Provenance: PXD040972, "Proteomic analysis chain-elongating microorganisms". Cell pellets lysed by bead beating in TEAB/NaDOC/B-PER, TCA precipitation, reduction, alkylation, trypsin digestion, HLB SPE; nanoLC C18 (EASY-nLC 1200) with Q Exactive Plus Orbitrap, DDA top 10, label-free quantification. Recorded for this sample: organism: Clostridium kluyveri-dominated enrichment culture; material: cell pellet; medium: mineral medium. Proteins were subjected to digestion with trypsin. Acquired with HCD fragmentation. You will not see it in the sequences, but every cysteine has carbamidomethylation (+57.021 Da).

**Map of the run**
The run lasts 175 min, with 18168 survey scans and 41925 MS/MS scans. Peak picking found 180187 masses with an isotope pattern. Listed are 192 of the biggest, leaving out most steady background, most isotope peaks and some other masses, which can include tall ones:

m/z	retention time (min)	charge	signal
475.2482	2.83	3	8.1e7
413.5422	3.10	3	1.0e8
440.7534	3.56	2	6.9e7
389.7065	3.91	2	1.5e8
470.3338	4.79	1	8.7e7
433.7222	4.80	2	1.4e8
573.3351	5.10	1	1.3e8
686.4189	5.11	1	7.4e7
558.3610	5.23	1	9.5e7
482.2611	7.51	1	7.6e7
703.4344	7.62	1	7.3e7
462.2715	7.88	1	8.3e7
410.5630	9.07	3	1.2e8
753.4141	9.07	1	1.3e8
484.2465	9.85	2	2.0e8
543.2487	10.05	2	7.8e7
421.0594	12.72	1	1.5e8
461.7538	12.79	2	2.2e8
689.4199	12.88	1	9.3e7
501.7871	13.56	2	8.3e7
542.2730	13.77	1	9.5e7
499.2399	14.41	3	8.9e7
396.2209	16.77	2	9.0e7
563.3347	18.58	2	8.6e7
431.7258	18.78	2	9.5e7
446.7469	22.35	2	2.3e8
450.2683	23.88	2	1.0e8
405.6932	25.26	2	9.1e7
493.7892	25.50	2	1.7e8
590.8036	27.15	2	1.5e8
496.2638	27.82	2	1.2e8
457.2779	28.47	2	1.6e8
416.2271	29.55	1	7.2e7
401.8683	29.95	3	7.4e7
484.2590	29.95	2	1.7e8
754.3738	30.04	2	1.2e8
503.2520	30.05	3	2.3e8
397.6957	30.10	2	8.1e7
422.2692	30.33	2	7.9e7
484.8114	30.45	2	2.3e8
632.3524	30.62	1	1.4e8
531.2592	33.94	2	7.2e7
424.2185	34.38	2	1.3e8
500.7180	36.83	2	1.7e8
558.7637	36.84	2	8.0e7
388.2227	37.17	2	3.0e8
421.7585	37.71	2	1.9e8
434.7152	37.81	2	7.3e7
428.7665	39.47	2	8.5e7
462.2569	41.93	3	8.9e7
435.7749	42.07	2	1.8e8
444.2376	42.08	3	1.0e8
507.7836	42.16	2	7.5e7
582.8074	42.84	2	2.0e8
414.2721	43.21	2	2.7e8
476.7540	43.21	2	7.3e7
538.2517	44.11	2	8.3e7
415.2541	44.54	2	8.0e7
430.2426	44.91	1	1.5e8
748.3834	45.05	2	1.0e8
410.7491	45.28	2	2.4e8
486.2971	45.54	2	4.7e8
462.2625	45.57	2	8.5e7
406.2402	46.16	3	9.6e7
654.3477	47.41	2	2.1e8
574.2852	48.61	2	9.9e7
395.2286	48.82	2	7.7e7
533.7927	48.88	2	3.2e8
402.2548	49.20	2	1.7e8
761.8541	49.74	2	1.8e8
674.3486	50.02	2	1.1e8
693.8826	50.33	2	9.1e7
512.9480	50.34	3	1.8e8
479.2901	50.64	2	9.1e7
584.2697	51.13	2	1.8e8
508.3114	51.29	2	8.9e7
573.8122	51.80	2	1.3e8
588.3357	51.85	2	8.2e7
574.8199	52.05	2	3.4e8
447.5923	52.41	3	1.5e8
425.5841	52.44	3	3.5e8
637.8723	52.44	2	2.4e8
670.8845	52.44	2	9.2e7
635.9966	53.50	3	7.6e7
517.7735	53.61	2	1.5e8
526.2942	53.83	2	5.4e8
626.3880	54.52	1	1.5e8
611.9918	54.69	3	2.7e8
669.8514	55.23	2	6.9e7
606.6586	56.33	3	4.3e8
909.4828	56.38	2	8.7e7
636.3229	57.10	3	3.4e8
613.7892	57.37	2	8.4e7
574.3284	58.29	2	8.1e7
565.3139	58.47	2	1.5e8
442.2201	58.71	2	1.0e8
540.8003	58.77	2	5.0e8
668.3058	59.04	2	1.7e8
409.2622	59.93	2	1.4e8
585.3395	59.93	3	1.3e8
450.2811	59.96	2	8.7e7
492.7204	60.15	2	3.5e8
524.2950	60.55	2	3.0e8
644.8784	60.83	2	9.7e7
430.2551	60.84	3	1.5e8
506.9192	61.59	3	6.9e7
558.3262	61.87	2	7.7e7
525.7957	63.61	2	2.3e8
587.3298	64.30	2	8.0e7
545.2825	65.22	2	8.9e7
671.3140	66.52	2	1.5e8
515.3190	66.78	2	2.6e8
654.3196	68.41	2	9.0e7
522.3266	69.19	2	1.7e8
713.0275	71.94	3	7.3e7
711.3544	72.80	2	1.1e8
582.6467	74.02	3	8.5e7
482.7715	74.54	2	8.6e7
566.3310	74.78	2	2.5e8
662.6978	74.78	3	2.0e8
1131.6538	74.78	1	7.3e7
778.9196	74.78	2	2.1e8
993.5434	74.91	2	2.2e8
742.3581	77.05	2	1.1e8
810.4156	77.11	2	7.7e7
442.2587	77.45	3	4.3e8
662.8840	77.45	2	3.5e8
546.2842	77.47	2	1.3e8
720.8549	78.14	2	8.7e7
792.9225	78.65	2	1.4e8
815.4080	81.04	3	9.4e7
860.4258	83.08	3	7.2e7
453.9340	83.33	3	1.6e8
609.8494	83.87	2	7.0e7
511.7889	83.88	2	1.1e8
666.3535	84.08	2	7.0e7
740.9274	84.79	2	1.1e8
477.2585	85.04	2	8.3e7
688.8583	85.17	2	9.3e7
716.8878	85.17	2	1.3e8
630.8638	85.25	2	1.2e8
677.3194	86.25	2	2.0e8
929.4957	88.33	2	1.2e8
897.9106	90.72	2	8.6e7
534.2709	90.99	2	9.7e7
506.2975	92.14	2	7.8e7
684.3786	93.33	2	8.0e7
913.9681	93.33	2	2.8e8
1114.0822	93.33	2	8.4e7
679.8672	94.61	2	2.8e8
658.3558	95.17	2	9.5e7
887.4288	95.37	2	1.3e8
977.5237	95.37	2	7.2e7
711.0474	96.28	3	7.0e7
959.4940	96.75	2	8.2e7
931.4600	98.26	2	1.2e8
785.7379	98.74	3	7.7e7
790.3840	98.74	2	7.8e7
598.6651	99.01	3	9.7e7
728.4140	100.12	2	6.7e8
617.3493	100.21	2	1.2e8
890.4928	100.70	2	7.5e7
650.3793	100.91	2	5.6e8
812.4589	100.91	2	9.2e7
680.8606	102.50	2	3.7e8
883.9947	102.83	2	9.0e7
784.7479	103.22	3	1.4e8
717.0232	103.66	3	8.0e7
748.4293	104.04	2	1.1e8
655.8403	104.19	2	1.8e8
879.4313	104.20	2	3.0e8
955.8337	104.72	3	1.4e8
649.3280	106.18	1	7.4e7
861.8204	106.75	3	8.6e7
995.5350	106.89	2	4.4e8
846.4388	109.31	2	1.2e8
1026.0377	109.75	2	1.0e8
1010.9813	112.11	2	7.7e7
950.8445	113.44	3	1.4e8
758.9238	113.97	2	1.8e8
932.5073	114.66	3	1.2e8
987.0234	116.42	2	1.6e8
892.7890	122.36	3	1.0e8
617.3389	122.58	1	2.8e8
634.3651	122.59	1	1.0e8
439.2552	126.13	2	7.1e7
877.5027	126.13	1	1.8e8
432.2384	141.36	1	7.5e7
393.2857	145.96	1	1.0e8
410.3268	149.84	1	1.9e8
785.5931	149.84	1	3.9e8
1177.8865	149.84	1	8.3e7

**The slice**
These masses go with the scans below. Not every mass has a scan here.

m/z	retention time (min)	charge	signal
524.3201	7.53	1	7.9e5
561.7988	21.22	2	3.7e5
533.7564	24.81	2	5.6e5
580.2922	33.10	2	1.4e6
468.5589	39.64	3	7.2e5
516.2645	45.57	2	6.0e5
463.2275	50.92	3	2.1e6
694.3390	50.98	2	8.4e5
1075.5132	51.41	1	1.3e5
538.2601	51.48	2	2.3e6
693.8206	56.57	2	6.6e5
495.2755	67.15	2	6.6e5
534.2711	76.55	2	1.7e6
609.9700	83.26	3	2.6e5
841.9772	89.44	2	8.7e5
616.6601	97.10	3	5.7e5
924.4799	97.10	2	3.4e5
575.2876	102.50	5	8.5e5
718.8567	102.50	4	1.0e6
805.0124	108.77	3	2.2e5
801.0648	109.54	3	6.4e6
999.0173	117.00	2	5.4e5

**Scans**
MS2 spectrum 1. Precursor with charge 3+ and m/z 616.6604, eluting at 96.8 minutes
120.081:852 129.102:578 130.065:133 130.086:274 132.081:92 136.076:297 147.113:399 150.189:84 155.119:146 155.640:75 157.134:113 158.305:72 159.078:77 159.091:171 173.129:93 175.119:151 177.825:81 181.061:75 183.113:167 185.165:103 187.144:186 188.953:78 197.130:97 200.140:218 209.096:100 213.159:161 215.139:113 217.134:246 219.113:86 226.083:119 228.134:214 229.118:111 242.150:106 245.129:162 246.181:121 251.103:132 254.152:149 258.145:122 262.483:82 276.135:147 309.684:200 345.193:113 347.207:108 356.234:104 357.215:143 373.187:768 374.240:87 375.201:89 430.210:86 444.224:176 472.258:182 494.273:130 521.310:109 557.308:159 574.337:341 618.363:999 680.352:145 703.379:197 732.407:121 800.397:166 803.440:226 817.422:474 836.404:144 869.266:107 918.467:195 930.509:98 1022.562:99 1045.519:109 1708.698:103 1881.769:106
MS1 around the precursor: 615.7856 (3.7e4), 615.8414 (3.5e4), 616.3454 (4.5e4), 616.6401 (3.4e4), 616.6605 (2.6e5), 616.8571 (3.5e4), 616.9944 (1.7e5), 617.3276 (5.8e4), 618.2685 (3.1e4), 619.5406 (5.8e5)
Annotation: Imm-F at 120.081, y1-H2O at 129.102, y1-NH3 at 130.086, y1 at 147.113, b2-NH3 at 183.113, b2 at 200.140, internal PF-CO at 217.134, internal AF at 219.113, internal NI at 228.134, internal ID at 229.118, internal PF at 245.129, y2 at 246.181, internal FQ at 276.135, y5++ at 309.684, b3 at 347.207, y3-NH3 at 357.215, internal PFQ at 373.187, y3 at 374.240, internal FNI at 375.201, internal ANPF at 430.210, b4-NH3 at 444.224, internal PFQV at 472.258, y4 at 521.310, b5-NH3 at 557.308, b5 at 574.337, y5 at 618.363, b6 at 703.379, y6 at 732.407, b7-NH3 at 800.397, y7 at 803.440, b7 at 817.422, y8 at 918.467, b8 at 930.509, b9 at 1045.519
Peptide candidates:
#1 KAFNIENIDANPFQVK [firm, 99%]

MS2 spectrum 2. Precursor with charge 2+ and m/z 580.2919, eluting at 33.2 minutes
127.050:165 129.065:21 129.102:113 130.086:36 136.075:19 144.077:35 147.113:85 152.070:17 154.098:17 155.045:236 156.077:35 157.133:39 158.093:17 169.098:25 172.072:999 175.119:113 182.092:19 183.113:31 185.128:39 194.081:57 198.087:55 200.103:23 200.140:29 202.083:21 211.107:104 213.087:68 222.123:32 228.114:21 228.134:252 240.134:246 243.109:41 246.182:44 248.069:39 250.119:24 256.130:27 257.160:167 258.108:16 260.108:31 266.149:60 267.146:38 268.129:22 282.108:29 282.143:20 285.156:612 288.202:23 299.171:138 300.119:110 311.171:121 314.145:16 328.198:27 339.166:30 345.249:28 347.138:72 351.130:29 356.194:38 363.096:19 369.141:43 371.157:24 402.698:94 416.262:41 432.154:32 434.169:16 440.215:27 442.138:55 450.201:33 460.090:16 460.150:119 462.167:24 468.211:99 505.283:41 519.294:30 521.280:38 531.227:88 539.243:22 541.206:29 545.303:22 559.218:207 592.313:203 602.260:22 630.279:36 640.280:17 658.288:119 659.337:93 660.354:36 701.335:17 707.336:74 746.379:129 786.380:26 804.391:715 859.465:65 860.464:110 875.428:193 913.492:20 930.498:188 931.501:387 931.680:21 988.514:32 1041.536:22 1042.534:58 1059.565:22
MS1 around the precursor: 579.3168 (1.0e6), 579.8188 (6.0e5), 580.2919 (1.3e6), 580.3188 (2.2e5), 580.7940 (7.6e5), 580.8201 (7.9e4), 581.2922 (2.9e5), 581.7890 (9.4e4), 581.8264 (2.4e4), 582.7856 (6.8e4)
Annotation: y1-H2O at 129.102, y1-NH3 at 130.086, a2 at 144.077, y1 at 147.113, b2-NH3 at 155.045, internal LA-CO at 157.133, internal AP at 169.098, b2 at 172.072, internal LA at 185.128, internal PD at 213.087, y2 at 246.182, internal SC at 248.069, a3 at 257.160, internal CV at 260.108, b3-H2O at 267.146, b3-NH3 at 268.129, internal PDS-H2O at 282.108, b3 at 285.156, internal PDS at 300.119, a4 at 328.198, b4-NH3 at 339.166, y3 at 345.249, internal SCV at 347.138, b4 at 356.194, internal DSC at 363.096, internal APDS at 371.157, y7++ at 402.698, internal PDSC at 460.150, internal DSCV at 462.167, y4 at 505.283, internal PDSCV at 559.218, y5 at 592.313, internal PDSCVV at 658.288, y6 at 707.336, y7-H2O at 786.380, y7 at 804.391, y8 at 875.428, y9 at 988.514
Peptide candidates:
#1 GNLAPDSCVVK [firm, 99%]
Likely interfering peptide: VQALSNEQLR, 2+, precursor 579.32. Ions: y1 at 175.119, b2 at 228.134, y2 at 288.202, b3 at 299.171, y3 at 416.262, y4 at 545.303, y6 at 746.379, y7 at 859.465, y8 at 930.498

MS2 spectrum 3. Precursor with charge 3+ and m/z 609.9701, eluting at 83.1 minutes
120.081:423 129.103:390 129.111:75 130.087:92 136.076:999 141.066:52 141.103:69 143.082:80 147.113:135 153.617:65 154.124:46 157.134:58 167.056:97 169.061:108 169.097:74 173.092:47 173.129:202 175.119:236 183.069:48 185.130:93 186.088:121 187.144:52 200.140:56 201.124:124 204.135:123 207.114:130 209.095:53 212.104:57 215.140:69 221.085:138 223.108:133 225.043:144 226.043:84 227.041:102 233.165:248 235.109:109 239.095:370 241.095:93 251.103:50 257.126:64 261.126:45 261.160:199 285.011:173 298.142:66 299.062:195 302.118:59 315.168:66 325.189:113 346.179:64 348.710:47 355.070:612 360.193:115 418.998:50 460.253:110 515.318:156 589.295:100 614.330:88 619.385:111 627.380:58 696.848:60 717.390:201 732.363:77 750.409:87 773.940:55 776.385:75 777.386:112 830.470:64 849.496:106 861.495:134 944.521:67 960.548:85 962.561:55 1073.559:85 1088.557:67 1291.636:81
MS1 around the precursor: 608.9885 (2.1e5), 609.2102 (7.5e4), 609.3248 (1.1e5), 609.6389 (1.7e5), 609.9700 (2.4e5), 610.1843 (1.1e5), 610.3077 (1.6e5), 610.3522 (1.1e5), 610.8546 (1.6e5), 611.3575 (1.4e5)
Annotation: Imm-Y at 136.076, a2 at 173.129, y1 at 175.119, b2 at 201.124, internal KEG at 315.168, b3-H2O at 346.179, y4 at 460.253, y5 at 589.295, y12++ at 696.848, y6 at 717.390, y13++ at 732.363, y7 at 830.470, y8 at 944.521, y9 at 1073.559, y11 at 1291.636
Peptide candidates:
#1 LSYATSMENIKEGLDR selected as M+1 [firm, 99%]

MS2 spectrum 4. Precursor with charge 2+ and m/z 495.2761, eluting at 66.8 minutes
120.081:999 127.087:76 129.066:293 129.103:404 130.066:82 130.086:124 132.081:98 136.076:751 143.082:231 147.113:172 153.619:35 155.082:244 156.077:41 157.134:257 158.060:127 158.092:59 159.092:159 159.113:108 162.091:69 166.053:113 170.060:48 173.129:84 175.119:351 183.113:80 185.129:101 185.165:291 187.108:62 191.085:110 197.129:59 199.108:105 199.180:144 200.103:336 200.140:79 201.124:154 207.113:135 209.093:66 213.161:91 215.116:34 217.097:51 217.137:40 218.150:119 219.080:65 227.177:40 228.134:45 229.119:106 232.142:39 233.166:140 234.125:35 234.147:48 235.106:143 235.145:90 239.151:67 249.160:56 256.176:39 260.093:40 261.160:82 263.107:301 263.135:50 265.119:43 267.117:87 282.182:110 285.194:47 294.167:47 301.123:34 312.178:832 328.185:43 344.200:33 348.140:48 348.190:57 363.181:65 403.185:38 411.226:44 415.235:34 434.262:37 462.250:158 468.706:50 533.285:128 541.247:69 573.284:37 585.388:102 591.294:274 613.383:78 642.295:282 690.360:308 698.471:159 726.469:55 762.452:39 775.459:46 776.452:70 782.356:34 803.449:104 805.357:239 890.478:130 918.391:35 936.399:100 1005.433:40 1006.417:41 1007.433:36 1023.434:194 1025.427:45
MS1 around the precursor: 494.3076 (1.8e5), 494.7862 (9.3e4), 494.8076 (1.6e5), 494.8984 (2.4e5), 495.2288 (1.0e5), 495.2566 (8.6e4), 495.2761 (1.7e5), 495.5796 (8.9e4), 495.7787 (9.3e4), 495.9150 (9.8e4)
Annotation: y1-NH3 at 158.092, a2 at 159.113, y1 at 175.119, b2 at 187.108, y2-NH3 at 215.116, y2 at 232.142, b3-H2O at 282.182, y3 at 363.181, y4 at 462.250, y5-H2O at 573.284, y5 at 591.294, y6 at 690.360, y7 at 803.449, y8 at 890.478
Peptide candidates:
#1 VSIVEVMGR [good, 90%]
Likely interfering peptide: GAALFSMYTNDHR, 3+, precursor 494.90. Ions: b2 at 129.066, b3 at 200.103, y2 at 312.178, y4 at 541.247, y5 at 642.295, y6 at 805.357, y7 at 936.399, y8 at 1023.434

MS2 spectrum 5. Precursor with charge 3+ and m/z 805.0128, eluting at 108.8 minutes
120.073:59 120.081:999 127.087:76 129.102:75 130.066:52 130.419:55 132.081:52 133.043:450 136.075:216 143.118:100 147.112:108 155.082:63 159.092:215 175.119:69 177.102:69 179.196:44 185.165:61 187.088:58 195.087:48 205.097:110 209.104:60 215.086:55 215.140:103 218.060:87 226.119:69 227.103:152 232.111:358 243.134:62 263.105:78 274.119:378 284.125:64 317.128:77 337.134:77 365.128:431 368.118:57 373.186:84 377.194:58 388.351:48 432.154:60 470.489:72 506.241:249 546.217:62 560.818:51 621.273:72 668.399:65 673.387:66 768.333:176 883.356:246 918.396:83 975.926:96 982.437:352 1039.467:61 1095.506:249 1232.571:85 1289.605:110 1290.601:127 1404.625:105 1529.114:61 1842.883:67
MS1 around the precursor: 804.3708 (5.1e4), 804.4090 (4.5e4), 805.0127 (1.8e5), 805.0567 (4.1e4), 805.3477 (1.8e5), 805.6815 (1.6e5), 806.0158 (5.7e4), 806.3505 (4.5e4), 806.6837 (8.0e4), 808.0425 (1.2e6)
Annotation: Imm-F at 120.081, internal GP-CO at 127.087, Imm-C(cam) at 133.043, internal GP at 155.082, y1 at 175.119, a2 at 177.102, b2-H2O at 187.088, internal GH at 195.087, b2 at 205.097, internal GC at 218.060, internal PE at 227.103, internal FD at 263.105, internal GPE at 284.125, internal GCV at 317.128, a3 at 337.134, b3 at 365.128, y3 at 377.194, internal GCVD at 432.154, y4 at 506.241, internal PEFDG at 546.217, y5 at 621.273, y6 at 768.333, y7 at 883.356, y8 at 982.437, y9 at 1095.506, y10 at 1232.571, y11 at 1289.605, y11 iso1 at 1290.601, y12 at 1404.625
Peptide candidates:
#1 FGCVDGPEFDGHLVDFDEAMR [firm, 99%]

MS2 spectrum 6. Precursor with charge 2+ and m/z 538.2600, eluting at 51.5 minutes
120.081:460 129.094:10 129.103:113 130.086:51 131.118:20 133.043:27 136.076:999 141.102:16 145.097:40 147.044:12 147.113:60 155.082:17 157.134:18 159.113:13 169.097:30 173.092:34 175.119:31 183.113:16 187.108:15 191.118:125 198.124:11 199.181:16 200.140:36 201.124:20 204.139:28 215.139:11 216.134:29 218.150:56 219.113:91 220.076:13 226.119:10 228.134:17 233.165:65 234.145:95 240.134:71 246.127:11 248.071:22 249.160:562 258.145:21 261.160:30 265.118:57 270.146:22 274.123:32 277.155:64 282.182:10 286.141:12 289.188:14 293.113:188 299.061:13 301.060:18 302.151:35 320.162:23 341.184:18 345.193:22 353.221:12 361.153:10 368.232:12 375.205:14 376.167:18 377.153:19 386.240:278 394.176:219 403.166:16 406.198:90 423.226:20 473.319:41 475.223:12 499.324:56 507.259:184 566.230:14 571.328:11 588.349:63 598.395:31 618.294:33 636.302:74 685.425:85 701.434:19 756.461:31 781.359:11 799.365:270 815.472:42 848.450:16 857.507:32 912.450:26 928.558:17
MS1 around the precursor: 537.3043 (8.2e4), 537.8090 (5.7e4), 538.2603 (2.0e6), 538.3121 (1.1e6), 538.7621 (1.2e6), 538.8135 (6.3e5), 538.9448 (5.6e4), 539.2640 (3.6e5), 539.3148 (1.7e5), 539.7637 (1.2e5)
Annotation: y1-H2O at 129.103, y1-NH3 at 130.086, Imm-C(cam) at 133.043, Imm-Y at 136.076, y1 at 147.113, y2-H2O at 216.134, internal CS-CO at 220.076, y2 at 234.145, internal LC-CO at 246.127, internal CS at 248.071, a2 at 249.160, internal YE-CO at 265.118, internal LC at 274.123, b2 at 277.155, internal YE at 293.113, internal LCS at 361.153, y3-H2O at 376.167, y3-NH3 at 377.153, y3 at 394.176, internal ELC at 403.166, internal IYE at 406.198, y4 at 507.259, internal YELC at 566.230, y5-H2O at 618.294, y5 at 636.302, y6-H2O at 781.359, y6 at 799.365, y7 at 912.450
Peptide candidates:
#1 YIYELCSK [firm, 99%]

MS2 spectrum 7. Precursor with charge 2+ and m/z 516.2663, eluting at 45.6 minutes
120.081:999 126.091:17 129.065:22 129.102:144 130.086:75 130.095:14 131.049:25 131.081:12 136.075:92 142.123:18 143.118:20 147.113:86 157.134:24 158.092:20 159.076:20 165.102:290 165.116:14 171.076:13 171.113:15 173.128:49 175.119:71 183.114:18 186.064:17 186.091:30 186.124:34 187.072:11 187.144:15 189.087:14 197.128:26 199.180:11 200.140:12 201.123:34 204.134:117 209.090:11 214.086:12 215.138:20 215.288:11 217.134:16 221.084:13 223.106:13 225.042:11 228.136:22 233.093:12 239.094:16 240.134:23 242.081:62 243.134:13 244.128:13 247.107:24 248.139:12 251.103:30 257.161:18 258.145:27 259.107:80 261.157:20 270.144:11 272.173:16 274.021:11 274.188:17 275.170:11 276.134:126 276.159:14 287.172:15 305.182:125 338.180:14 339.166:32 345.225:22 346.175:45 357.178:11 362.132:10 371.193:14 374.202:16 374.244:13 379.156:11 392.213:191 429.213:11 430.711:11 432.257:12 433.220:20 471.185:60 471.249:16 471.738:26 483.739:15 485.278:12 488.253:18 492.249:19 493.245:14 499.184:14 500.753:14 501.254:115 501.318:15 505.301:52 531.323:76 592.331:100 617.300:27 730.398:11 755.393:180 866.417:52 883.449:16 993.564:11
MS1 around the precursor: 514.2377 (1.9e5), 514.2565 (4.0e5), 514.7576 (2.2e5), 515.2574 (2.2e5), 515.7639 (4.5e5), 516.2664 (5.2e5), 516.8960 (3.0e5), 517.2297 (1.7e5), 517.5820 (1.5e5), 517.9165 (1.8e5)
Annotation: Imm-F at 120.081, y1-H2O at 129.102, y1-NH3 at 130.086, internal TG-CO at 131.081, Imm-Y at 136.075, y1 at 147.113, internal TG at 159.076, internal ST-H2O at 171.076, internal SI-CO at 173.128, internal SI-H2O at 183.114, y2-H2O at 186.124, internal ST at 189.087, internal SI at 201.123, y2 at 204.134, internal YS-CO at 223.106, internal YS-H2O at 233.093, a2 at 248.139, internal YS at 251.103, b2-NH3 at 259.107, b2 at 276.134, y3-H2O at 287.172, y3 at 305.182, y4-H2O at 374.202, y4 at 392.213, y8-H2O++ at 433.220, y5 at 505.301, y6 at 592.331, y7 at 755.393, y8 at 883.449
Peptide candidates:
#1 FQYSISTGK selected as M+1 [firm, 99%]

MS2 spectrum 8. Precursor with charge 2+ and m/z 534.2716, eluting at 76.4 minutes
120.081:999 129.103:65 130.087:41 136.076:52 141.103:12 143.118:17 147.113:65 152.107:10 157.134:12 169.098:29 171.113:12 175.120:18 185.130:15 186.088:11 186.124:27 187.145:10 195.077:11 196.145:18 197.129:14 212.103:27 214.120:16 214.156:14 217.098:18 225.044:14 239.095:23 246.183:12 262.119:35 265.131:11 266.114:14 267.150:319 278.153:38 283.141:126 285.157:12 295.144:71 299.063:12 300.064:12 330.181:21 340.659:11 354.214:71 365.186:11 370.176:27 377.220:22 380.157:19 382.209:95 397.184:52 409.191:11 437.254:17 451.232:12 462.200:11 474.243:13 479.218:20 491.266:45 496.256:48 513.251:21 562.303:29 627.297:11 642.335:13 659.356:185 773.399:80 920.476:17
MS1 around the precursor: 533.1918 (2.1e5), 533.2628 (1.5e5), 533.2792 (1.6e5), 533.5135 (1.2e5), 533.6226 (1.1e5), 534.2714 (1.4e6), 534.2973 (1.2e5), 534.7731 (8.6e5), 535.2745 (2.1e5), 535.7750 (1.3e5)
Annotation: Imm-F at 120.081, y1-H2O at 129.103, y1-NH3 at 130.087, internal PA-CO at 141.103, y1 at 147.113, internal PA at 169.098, internal AN at 186.088, internal NV-CO at 186.124, internal NP at 212.103, internal NV at 214.120, internal FN at 262.119, a2 at 267.150, y2 at 278.153, internal NPA at 283.141, internal ANV at 285.157, b2 at 295.144, y6++ at 330.181, y3 at 377.220, internal PANV at 382.209, internal NPAN at 397.184, b3 at 409.191, y4-NH3 at 474.243, y4 at 491.266, internal PANVM at 513.251, y5 at 562.303, y6-NH3 at 642.335, y6 at 659.356, y7 at 773.399, y8 at 920.476
Peptide candidates:
#1 FFNPANVMK [firm, 99%]

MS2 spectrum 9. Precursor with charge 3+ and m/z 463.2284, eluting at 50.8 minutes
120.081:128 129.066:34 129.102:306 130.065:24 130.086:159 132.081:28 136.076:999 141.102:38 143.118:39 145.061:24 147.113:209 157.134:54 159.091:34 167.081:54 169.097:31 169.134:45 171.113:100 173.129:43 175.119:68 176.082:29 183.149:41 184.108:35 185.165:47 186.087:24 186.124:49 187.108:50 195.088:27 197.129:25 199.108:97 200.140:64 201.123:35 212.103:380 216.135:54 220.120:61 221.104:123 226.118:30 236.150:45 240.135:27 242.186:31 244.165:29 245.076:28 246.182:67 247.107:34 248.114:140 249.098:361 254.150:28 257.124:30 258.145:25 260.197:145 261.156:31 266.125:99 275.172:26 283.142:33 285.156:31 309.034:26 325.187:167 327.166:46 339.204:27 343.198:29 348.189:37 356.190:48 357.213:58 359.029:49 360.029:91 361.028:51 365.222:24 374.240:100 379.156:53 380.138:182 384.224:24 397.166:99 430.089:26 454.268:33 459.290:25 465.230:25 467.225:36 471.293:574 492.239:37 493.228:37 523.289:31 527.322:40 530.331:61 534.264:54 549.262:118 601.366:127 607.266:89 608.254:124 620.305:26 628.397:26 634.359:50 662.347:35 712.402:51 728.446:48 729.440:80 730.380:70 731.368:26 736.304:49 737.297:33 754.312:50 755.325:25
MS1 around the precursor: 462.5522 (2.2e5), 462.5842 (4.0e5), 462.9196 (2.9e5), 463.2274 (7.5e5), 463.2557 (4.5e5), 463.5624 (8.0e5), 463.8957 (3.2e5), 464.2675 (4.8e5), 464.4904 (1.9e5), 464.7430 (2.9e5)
Annotation: y1-H2O at 129.102, y1-NH3 at 130.086, Imm-Y at 136.076, y1 at 147.113, internal PN-CO at 184.108, internal PN at 212.103, y4++ at 236.150, y2-H2O at 242.186, internal DE at 245.076, b2-H2O at 248.114, b2-NH3 at 249.098, y2 at 260.197, b2 at 266.125, internal PNL at 325.187, y3-NH3 at 357.213, y3 at 374.240, b3-H2O at 379.156, b3-NH3 at 380.138, b3 at 397.166, y4-NH3 at 454.268, y4 at 471.293, b4-H2O at 492.239, b4-NH3 at 493.228, b5-H2O at 607.266, b5-NH3 at 608.254, y5 at 634.359, b6-H2O at 736.304, b6-NH3 at 737.297
Peptide candidates:
#1 QHMLDEYPNLK [firm, 99%]

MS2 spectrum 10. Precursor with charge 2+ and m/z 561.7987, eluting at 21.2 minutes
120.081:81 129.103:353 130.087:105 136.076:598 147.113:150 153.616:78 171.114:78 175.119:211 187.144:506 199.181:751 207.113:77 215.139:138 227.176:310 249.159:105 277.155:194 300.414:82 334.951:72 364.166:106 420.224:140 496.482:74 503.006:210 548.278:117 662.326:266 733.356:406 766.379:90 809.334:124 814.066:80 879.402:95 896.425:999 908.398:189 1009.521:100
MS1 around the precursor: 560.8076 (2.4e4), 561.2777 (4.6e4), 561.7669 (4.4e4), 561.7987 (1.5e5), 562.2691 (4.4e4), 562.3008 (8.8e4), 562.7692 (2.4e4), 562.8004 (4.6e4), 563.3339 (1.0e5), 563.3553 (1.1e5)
Annotation: Imm-Y at 136.076, y1 at 175.119, a2 at 199.181, b2 at 227.176, internal IY-CO at 249.159, internal IY at 277.155, y4 at 420.224, y5 at 548.278, y6 at 662.326, y7 at 733.356, y8-NH3 at 879.402, y8 at 896.425, y9 at 1009.521
Peptide candidates:
#1 IIYANQSASR [firm, 99%]

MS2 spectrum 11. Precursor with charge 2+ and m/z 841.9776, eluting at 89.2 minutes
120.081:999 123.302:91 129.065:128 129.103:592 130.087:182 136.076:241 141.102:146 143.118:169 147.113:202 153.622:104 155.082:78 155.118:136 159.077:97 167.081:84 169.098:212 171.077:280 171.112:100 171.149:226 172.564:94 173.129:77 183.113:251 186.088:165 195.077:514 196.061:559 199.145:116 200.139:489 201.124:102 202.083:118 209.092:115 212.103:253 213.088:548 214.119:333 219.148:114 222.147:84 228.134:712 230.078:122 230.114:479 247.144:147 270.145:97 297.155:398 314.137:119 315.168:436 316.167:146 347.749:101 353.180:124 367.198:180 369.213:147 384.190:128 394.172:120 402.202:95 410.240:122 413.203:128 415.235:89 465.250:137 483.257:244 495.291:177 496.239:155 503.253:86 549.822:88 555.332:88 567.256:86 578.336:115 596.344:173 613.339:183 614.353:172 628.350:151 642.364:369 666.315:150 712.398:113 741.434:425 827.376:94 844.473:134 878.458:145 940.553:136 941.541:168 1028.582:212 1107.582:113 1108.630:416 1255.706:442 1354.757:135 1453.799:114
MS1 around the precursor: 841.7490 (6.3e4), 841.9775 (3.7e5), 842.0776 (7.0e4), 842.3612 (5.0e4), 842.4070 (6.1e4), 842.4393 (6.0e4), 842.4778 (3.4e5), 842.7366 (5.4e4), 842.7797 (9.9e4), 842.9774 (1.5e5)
Annotation: Imm-F at 120.081, a2 at 200.139, y2-H2O at 212.103, y2-NH3 at 213.088, b2 at 228.134, y2 at 230.114, internal TPA at 270.145, b3-H2O at 297.155, b3 at 315.168, internal PAF at 316.167, internal PTPA at 367.198, internal NSLS at 402.202, b4-H2O at 410.240, internal PAFV at 415.235, b6-H2O at 596.344, internal PTPAFV at 613.339, b6 at 614.353, b12++ at 628.350, y8 at 844.473, b9 at 940.553, b11 at 1108.630, b12 at 1255.706, b13 at 1354.757
Peptide candidates:
#1 INSLSVKPTPAFVVNP [firm, 98%]

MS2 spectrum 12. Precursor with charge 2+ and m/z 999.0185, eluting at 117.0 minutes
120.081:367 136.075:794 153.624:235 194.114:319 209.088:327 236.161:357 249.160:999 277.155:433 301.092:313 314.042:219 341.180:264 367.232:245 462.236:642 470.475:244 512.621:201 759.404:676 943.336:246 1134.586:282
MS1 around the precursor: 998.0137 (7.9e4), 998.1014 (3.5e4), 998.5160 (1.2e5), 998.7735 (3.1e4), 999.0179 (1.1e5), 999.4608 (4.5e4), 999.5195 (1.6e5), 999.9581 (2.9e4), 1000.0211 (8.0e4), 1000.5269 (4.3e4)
Annotation: Imm-F at 120.081, Imm-Y at 136.075, a2 at 249.160, b2 at 277.155, y4 at 462.236, y7 at 759.404, y10 at 1134.586
Peptide candidates:
#1 YIIGTISDLDFPLSPSMK [tentative, 60%]
#2 anything else [tentative, 40%]

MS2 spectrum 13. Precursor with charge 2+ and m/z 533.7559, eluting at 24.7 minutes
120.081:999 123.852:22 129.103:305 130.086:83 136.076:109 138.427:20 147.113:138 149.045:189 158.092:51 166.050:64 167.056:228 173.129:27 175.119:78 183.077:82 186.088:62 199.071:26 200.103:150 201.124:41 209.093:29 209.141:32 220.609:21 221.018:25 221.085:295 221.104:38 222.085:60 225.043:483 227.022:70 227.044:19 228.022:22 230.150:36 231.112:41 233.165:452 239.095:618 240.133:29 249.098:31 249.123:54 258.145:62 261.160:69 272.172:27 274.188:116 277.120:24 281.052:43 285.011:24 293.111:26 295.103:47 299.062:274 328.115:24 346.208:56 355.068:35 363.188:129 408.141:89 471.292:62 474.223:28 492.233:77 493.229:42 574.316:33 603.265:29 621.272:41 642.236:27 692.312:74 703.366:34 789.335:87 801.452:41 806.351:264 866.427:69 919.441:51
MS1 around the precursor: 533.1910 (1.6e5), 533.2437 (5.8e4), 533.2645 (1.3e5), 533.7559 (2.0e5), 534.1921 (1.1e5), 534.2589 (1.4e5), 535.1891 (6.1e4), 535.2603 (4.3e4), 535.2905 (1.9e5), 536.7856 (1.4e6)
Annotation: Imm-F at 120.081, y1-H2O at 129.103, y1-NH3 at 130.086, y1 at 147.113, a2 at 233.165, y2-H2O at 258.145, b2 at 261.160, y3 at 363.188, y4-H2O at 474.223, y4 at 492.233, y5-H2O at 603.265, y5 at 621.272, y6 at 692.312, y7-NH3 at 789.335, y7 at 806.351, y8 at 919.441
Peptide candidates:
#1 FLNAEESEK [firm, 99%]

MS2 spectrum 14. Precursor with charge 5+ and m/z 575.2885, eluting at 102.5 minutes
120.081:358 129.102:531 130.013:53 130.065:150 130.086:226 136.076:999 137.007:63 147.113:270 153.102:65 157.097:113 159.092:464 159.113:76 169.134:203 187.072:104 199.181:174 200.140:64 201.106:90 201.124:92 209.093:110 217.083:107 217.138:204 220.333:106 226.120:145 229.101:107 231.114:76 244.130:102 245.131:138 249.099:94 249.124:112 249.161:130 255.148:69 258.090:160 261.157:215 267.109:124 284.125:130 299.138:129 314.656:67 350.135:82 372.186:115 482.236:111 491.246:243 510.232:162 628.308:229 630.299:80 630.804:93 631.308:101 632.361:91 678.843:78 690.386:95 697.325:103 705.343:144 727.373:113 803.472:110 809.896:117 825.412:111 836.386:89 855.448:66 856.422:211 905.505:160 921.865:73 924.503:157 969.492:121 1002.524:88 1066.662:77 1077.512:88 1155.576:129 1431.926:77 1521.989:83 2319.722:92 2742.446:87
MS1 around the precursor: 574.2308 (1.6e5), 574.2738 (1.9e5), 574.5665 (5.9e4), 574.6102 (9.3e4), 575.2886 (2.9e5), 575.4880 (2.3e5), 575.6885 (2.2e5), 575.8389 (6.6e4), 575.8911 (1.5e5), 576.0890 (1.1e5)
Annotation: a2 at 129.102, y1-NH3 at 130.086, Imm-Y at 136.076, y1 at 147.113, b2 at 157.097, Imm-W at 159.092, internal PM-CO at 201.106, internal ML-CO at 217.138, b3-H2O at 226.120, internal PM at 229.101, b3 at 244.130, internal ML at 245.131, internal EH-H2O at 249.099, y2 at 261.157, internal EH at 267.109, y5++ at 314.656, y3-H2O at 372.186, y4 at 491.246, y5 at 628.308, internal PMLPEH at 705.343, y6 at 727.373, y7 at 856.422, y8 at 969.492, y9 at 1155.576
Peptide candidates:
#1 VGSVEHPMLPEHYIQWIEVHTENK [good, 90%]

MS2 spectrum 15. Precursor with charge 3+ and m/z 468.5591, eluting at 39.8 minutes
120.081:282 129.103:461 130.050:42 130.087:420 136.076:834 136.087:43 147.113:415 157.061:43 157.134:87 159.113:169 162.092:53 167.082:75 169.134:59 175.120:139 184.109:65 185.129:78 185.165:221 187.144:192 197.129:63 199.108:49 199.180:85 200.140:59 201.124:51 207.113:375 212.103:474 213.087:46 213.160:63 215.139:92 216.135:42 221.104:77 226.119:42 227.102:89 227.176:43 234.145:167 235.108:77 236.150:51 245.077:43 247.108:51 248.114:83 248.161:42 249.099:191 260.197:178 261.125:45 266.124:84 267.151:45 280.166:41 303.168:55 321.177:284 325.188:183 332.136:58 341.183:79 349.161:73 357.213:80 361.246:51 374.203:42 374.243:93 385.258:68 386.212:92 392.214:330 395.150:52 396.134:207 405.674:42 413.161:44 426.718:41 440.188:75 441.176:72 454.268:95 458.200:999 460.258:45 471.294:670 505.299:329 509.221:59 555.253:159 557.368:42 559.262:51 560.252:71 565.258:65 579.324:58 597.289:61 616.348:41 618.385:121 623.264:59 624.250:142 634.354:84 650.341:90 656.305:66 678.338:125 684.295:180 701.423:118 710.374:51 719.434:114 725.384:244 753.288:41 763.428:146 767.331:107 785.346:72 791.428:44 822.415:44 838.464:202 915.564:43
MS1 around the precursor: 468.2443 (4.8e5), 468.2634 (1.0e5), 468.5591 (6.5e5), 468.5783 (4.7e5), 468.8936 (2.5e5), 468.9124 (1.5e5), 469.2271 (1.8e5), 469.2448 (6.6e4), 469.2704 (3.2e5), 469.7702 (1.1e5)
Compared with scan 9, this peptide measures about 15.99 Da heavier. Shared peaks include scan 9's b2, y1, y2, y3, y4, y4++ and y5. Shifted by that mass: scan 9's b3 to 413.161.
Annotation: y1-H2O at 129.103, y1-NH3 at 130.087, Imm-Y at 136.076, y1 at 147.113, y4++ at 236.150, b2-H2O at 248.114, b2-NH3 at 249.099, y2 at 260.197, b2 at 266.124, internal PNL at 325.188, b3-CH4SO at 349.161, y3-NH3 at 357.213, y3 at 374.243, b3-H2O at 395.150, b3-NH3 at 396.134, b3 at 413.161, y4-NH3 at 454.268, y4 at 471.294, b4-NH3 at 509.221, b5-H2O at 623.264, b5-NH3 at 624.250, y5 at 634.354, b6-NH3 at 753.288
Peptide candidates:
#1 QHM(+15.99)LDEYPNLK [firm, 99%]

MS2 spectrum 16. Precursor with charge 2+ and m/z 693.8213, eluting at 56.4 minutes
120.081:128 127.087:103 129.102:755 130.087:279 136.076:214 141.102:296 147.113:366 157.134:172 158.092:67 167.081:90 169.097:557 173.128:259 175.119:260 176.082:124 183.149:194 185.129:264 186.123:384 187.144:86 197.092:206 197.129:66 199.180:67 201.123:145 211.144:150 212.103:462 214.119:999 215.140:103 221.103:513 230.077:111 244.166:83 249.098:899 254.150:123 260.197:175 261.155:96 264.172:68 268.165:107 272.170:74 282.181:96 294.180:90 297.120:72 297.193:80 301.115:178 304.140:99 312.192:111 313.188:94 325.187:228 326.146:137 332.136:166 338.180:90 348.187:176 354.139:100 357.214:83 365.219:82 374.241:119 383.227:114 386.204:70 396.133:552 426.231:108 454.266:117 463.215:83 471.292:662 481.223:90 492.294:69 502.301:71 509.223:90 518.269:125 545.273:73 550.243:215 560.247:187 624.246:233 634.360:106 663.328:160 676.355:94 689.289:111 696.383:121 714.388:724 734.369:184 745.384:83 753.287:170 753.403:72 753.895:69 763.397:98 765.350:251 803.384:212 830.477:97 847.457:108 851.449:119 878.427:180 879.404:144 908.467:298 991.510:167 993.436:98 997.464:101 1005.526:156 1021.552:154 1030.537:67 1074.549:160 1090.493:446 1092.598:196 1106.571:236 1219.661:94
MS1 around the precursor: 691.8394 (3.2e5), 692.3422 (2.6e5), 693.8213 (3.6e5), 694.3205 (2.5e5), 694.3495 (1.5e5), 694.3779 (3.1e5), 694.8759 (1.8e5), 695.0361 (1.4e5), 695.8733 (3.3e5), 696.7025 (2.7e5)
Against scan 15, this peptide measures about 17.03 Da lighter. Recurring here: scan 15's y1, y2, y3, y4 and y5. Shifted by that mass: scan 15's b2 to 249.098, b3 to 396.133.
Annotation: y1-H2O at 129.102, y1-NH3 at 130.087, Imm-Y at 136.076, y1 at 147.113, a2 at 221.103, b2 at 249.098, y2 at 260.197, internal PNL at 325.187, b3-CH4SO at 332.136, y3-NH3 at 357.214, y3 at 374.241, b3 at 396.133, y4-NH3 at 454.266, y4 at 471.292, a4 at 481.223, b4 at 509.223, b5-CH4SO at 560.247, b5 at 624.246, y5 at 634.360, b6-CH4SO at 689.289, y6-H2O at 745.384, b6 at 753.287, y6 at 763.397, y7 at 878.427, y8 at 991.510, y9-CH4SO at 1074.549
Peptide candidates:
#1 (-17.03)-QHM(+15.99)LDEYPNLK [firm, 99%]

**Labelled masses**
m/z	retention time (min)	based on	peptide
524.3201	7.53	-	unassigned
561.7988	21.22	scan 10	IIYANQSASR
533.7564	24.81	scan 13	FLNAEESEK
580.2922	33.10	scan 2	GNLAPDSCVVK
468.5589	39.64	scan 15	QHM(+15.99)LDEYPNLK
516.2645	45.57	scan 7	FQYSISTGK selected as M+1
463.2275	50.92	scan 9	QHMLDEYPNLK
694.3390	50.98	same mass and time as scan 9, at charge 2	QHMLDEYPNLK
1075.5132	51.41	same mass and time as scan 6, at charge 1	YIYELCSK
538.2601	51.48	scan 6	YIYELCSK
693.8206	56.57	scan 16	(-17.03)-QHM(+15.99)LDEYPNLK
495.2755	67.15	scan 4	VSIVEVMGR
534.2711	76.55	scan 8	FFNPANVMK
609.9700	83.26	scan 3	LSYATSMENIKEGLDR selected as M+1
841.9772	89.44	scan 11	INSLSVKPTPAFVVNP
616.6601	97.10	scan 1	KAFNIENIDANPFQVK
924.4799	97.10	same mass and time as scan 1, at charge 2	KAFNIENIDANPFQVK
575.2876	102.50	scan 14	VGSVEHPMLPEHYIQWIEVHTENK
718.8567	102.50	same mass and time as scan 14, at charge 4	VGSVEHPMLPEHYIQWIEVHTENK
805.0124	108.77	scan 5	FGCVDGPEFDGHLVDFDEAMR
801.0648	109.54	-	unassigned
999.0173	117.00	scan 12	YIIGTISDLDFPLSPSMK (uncertain)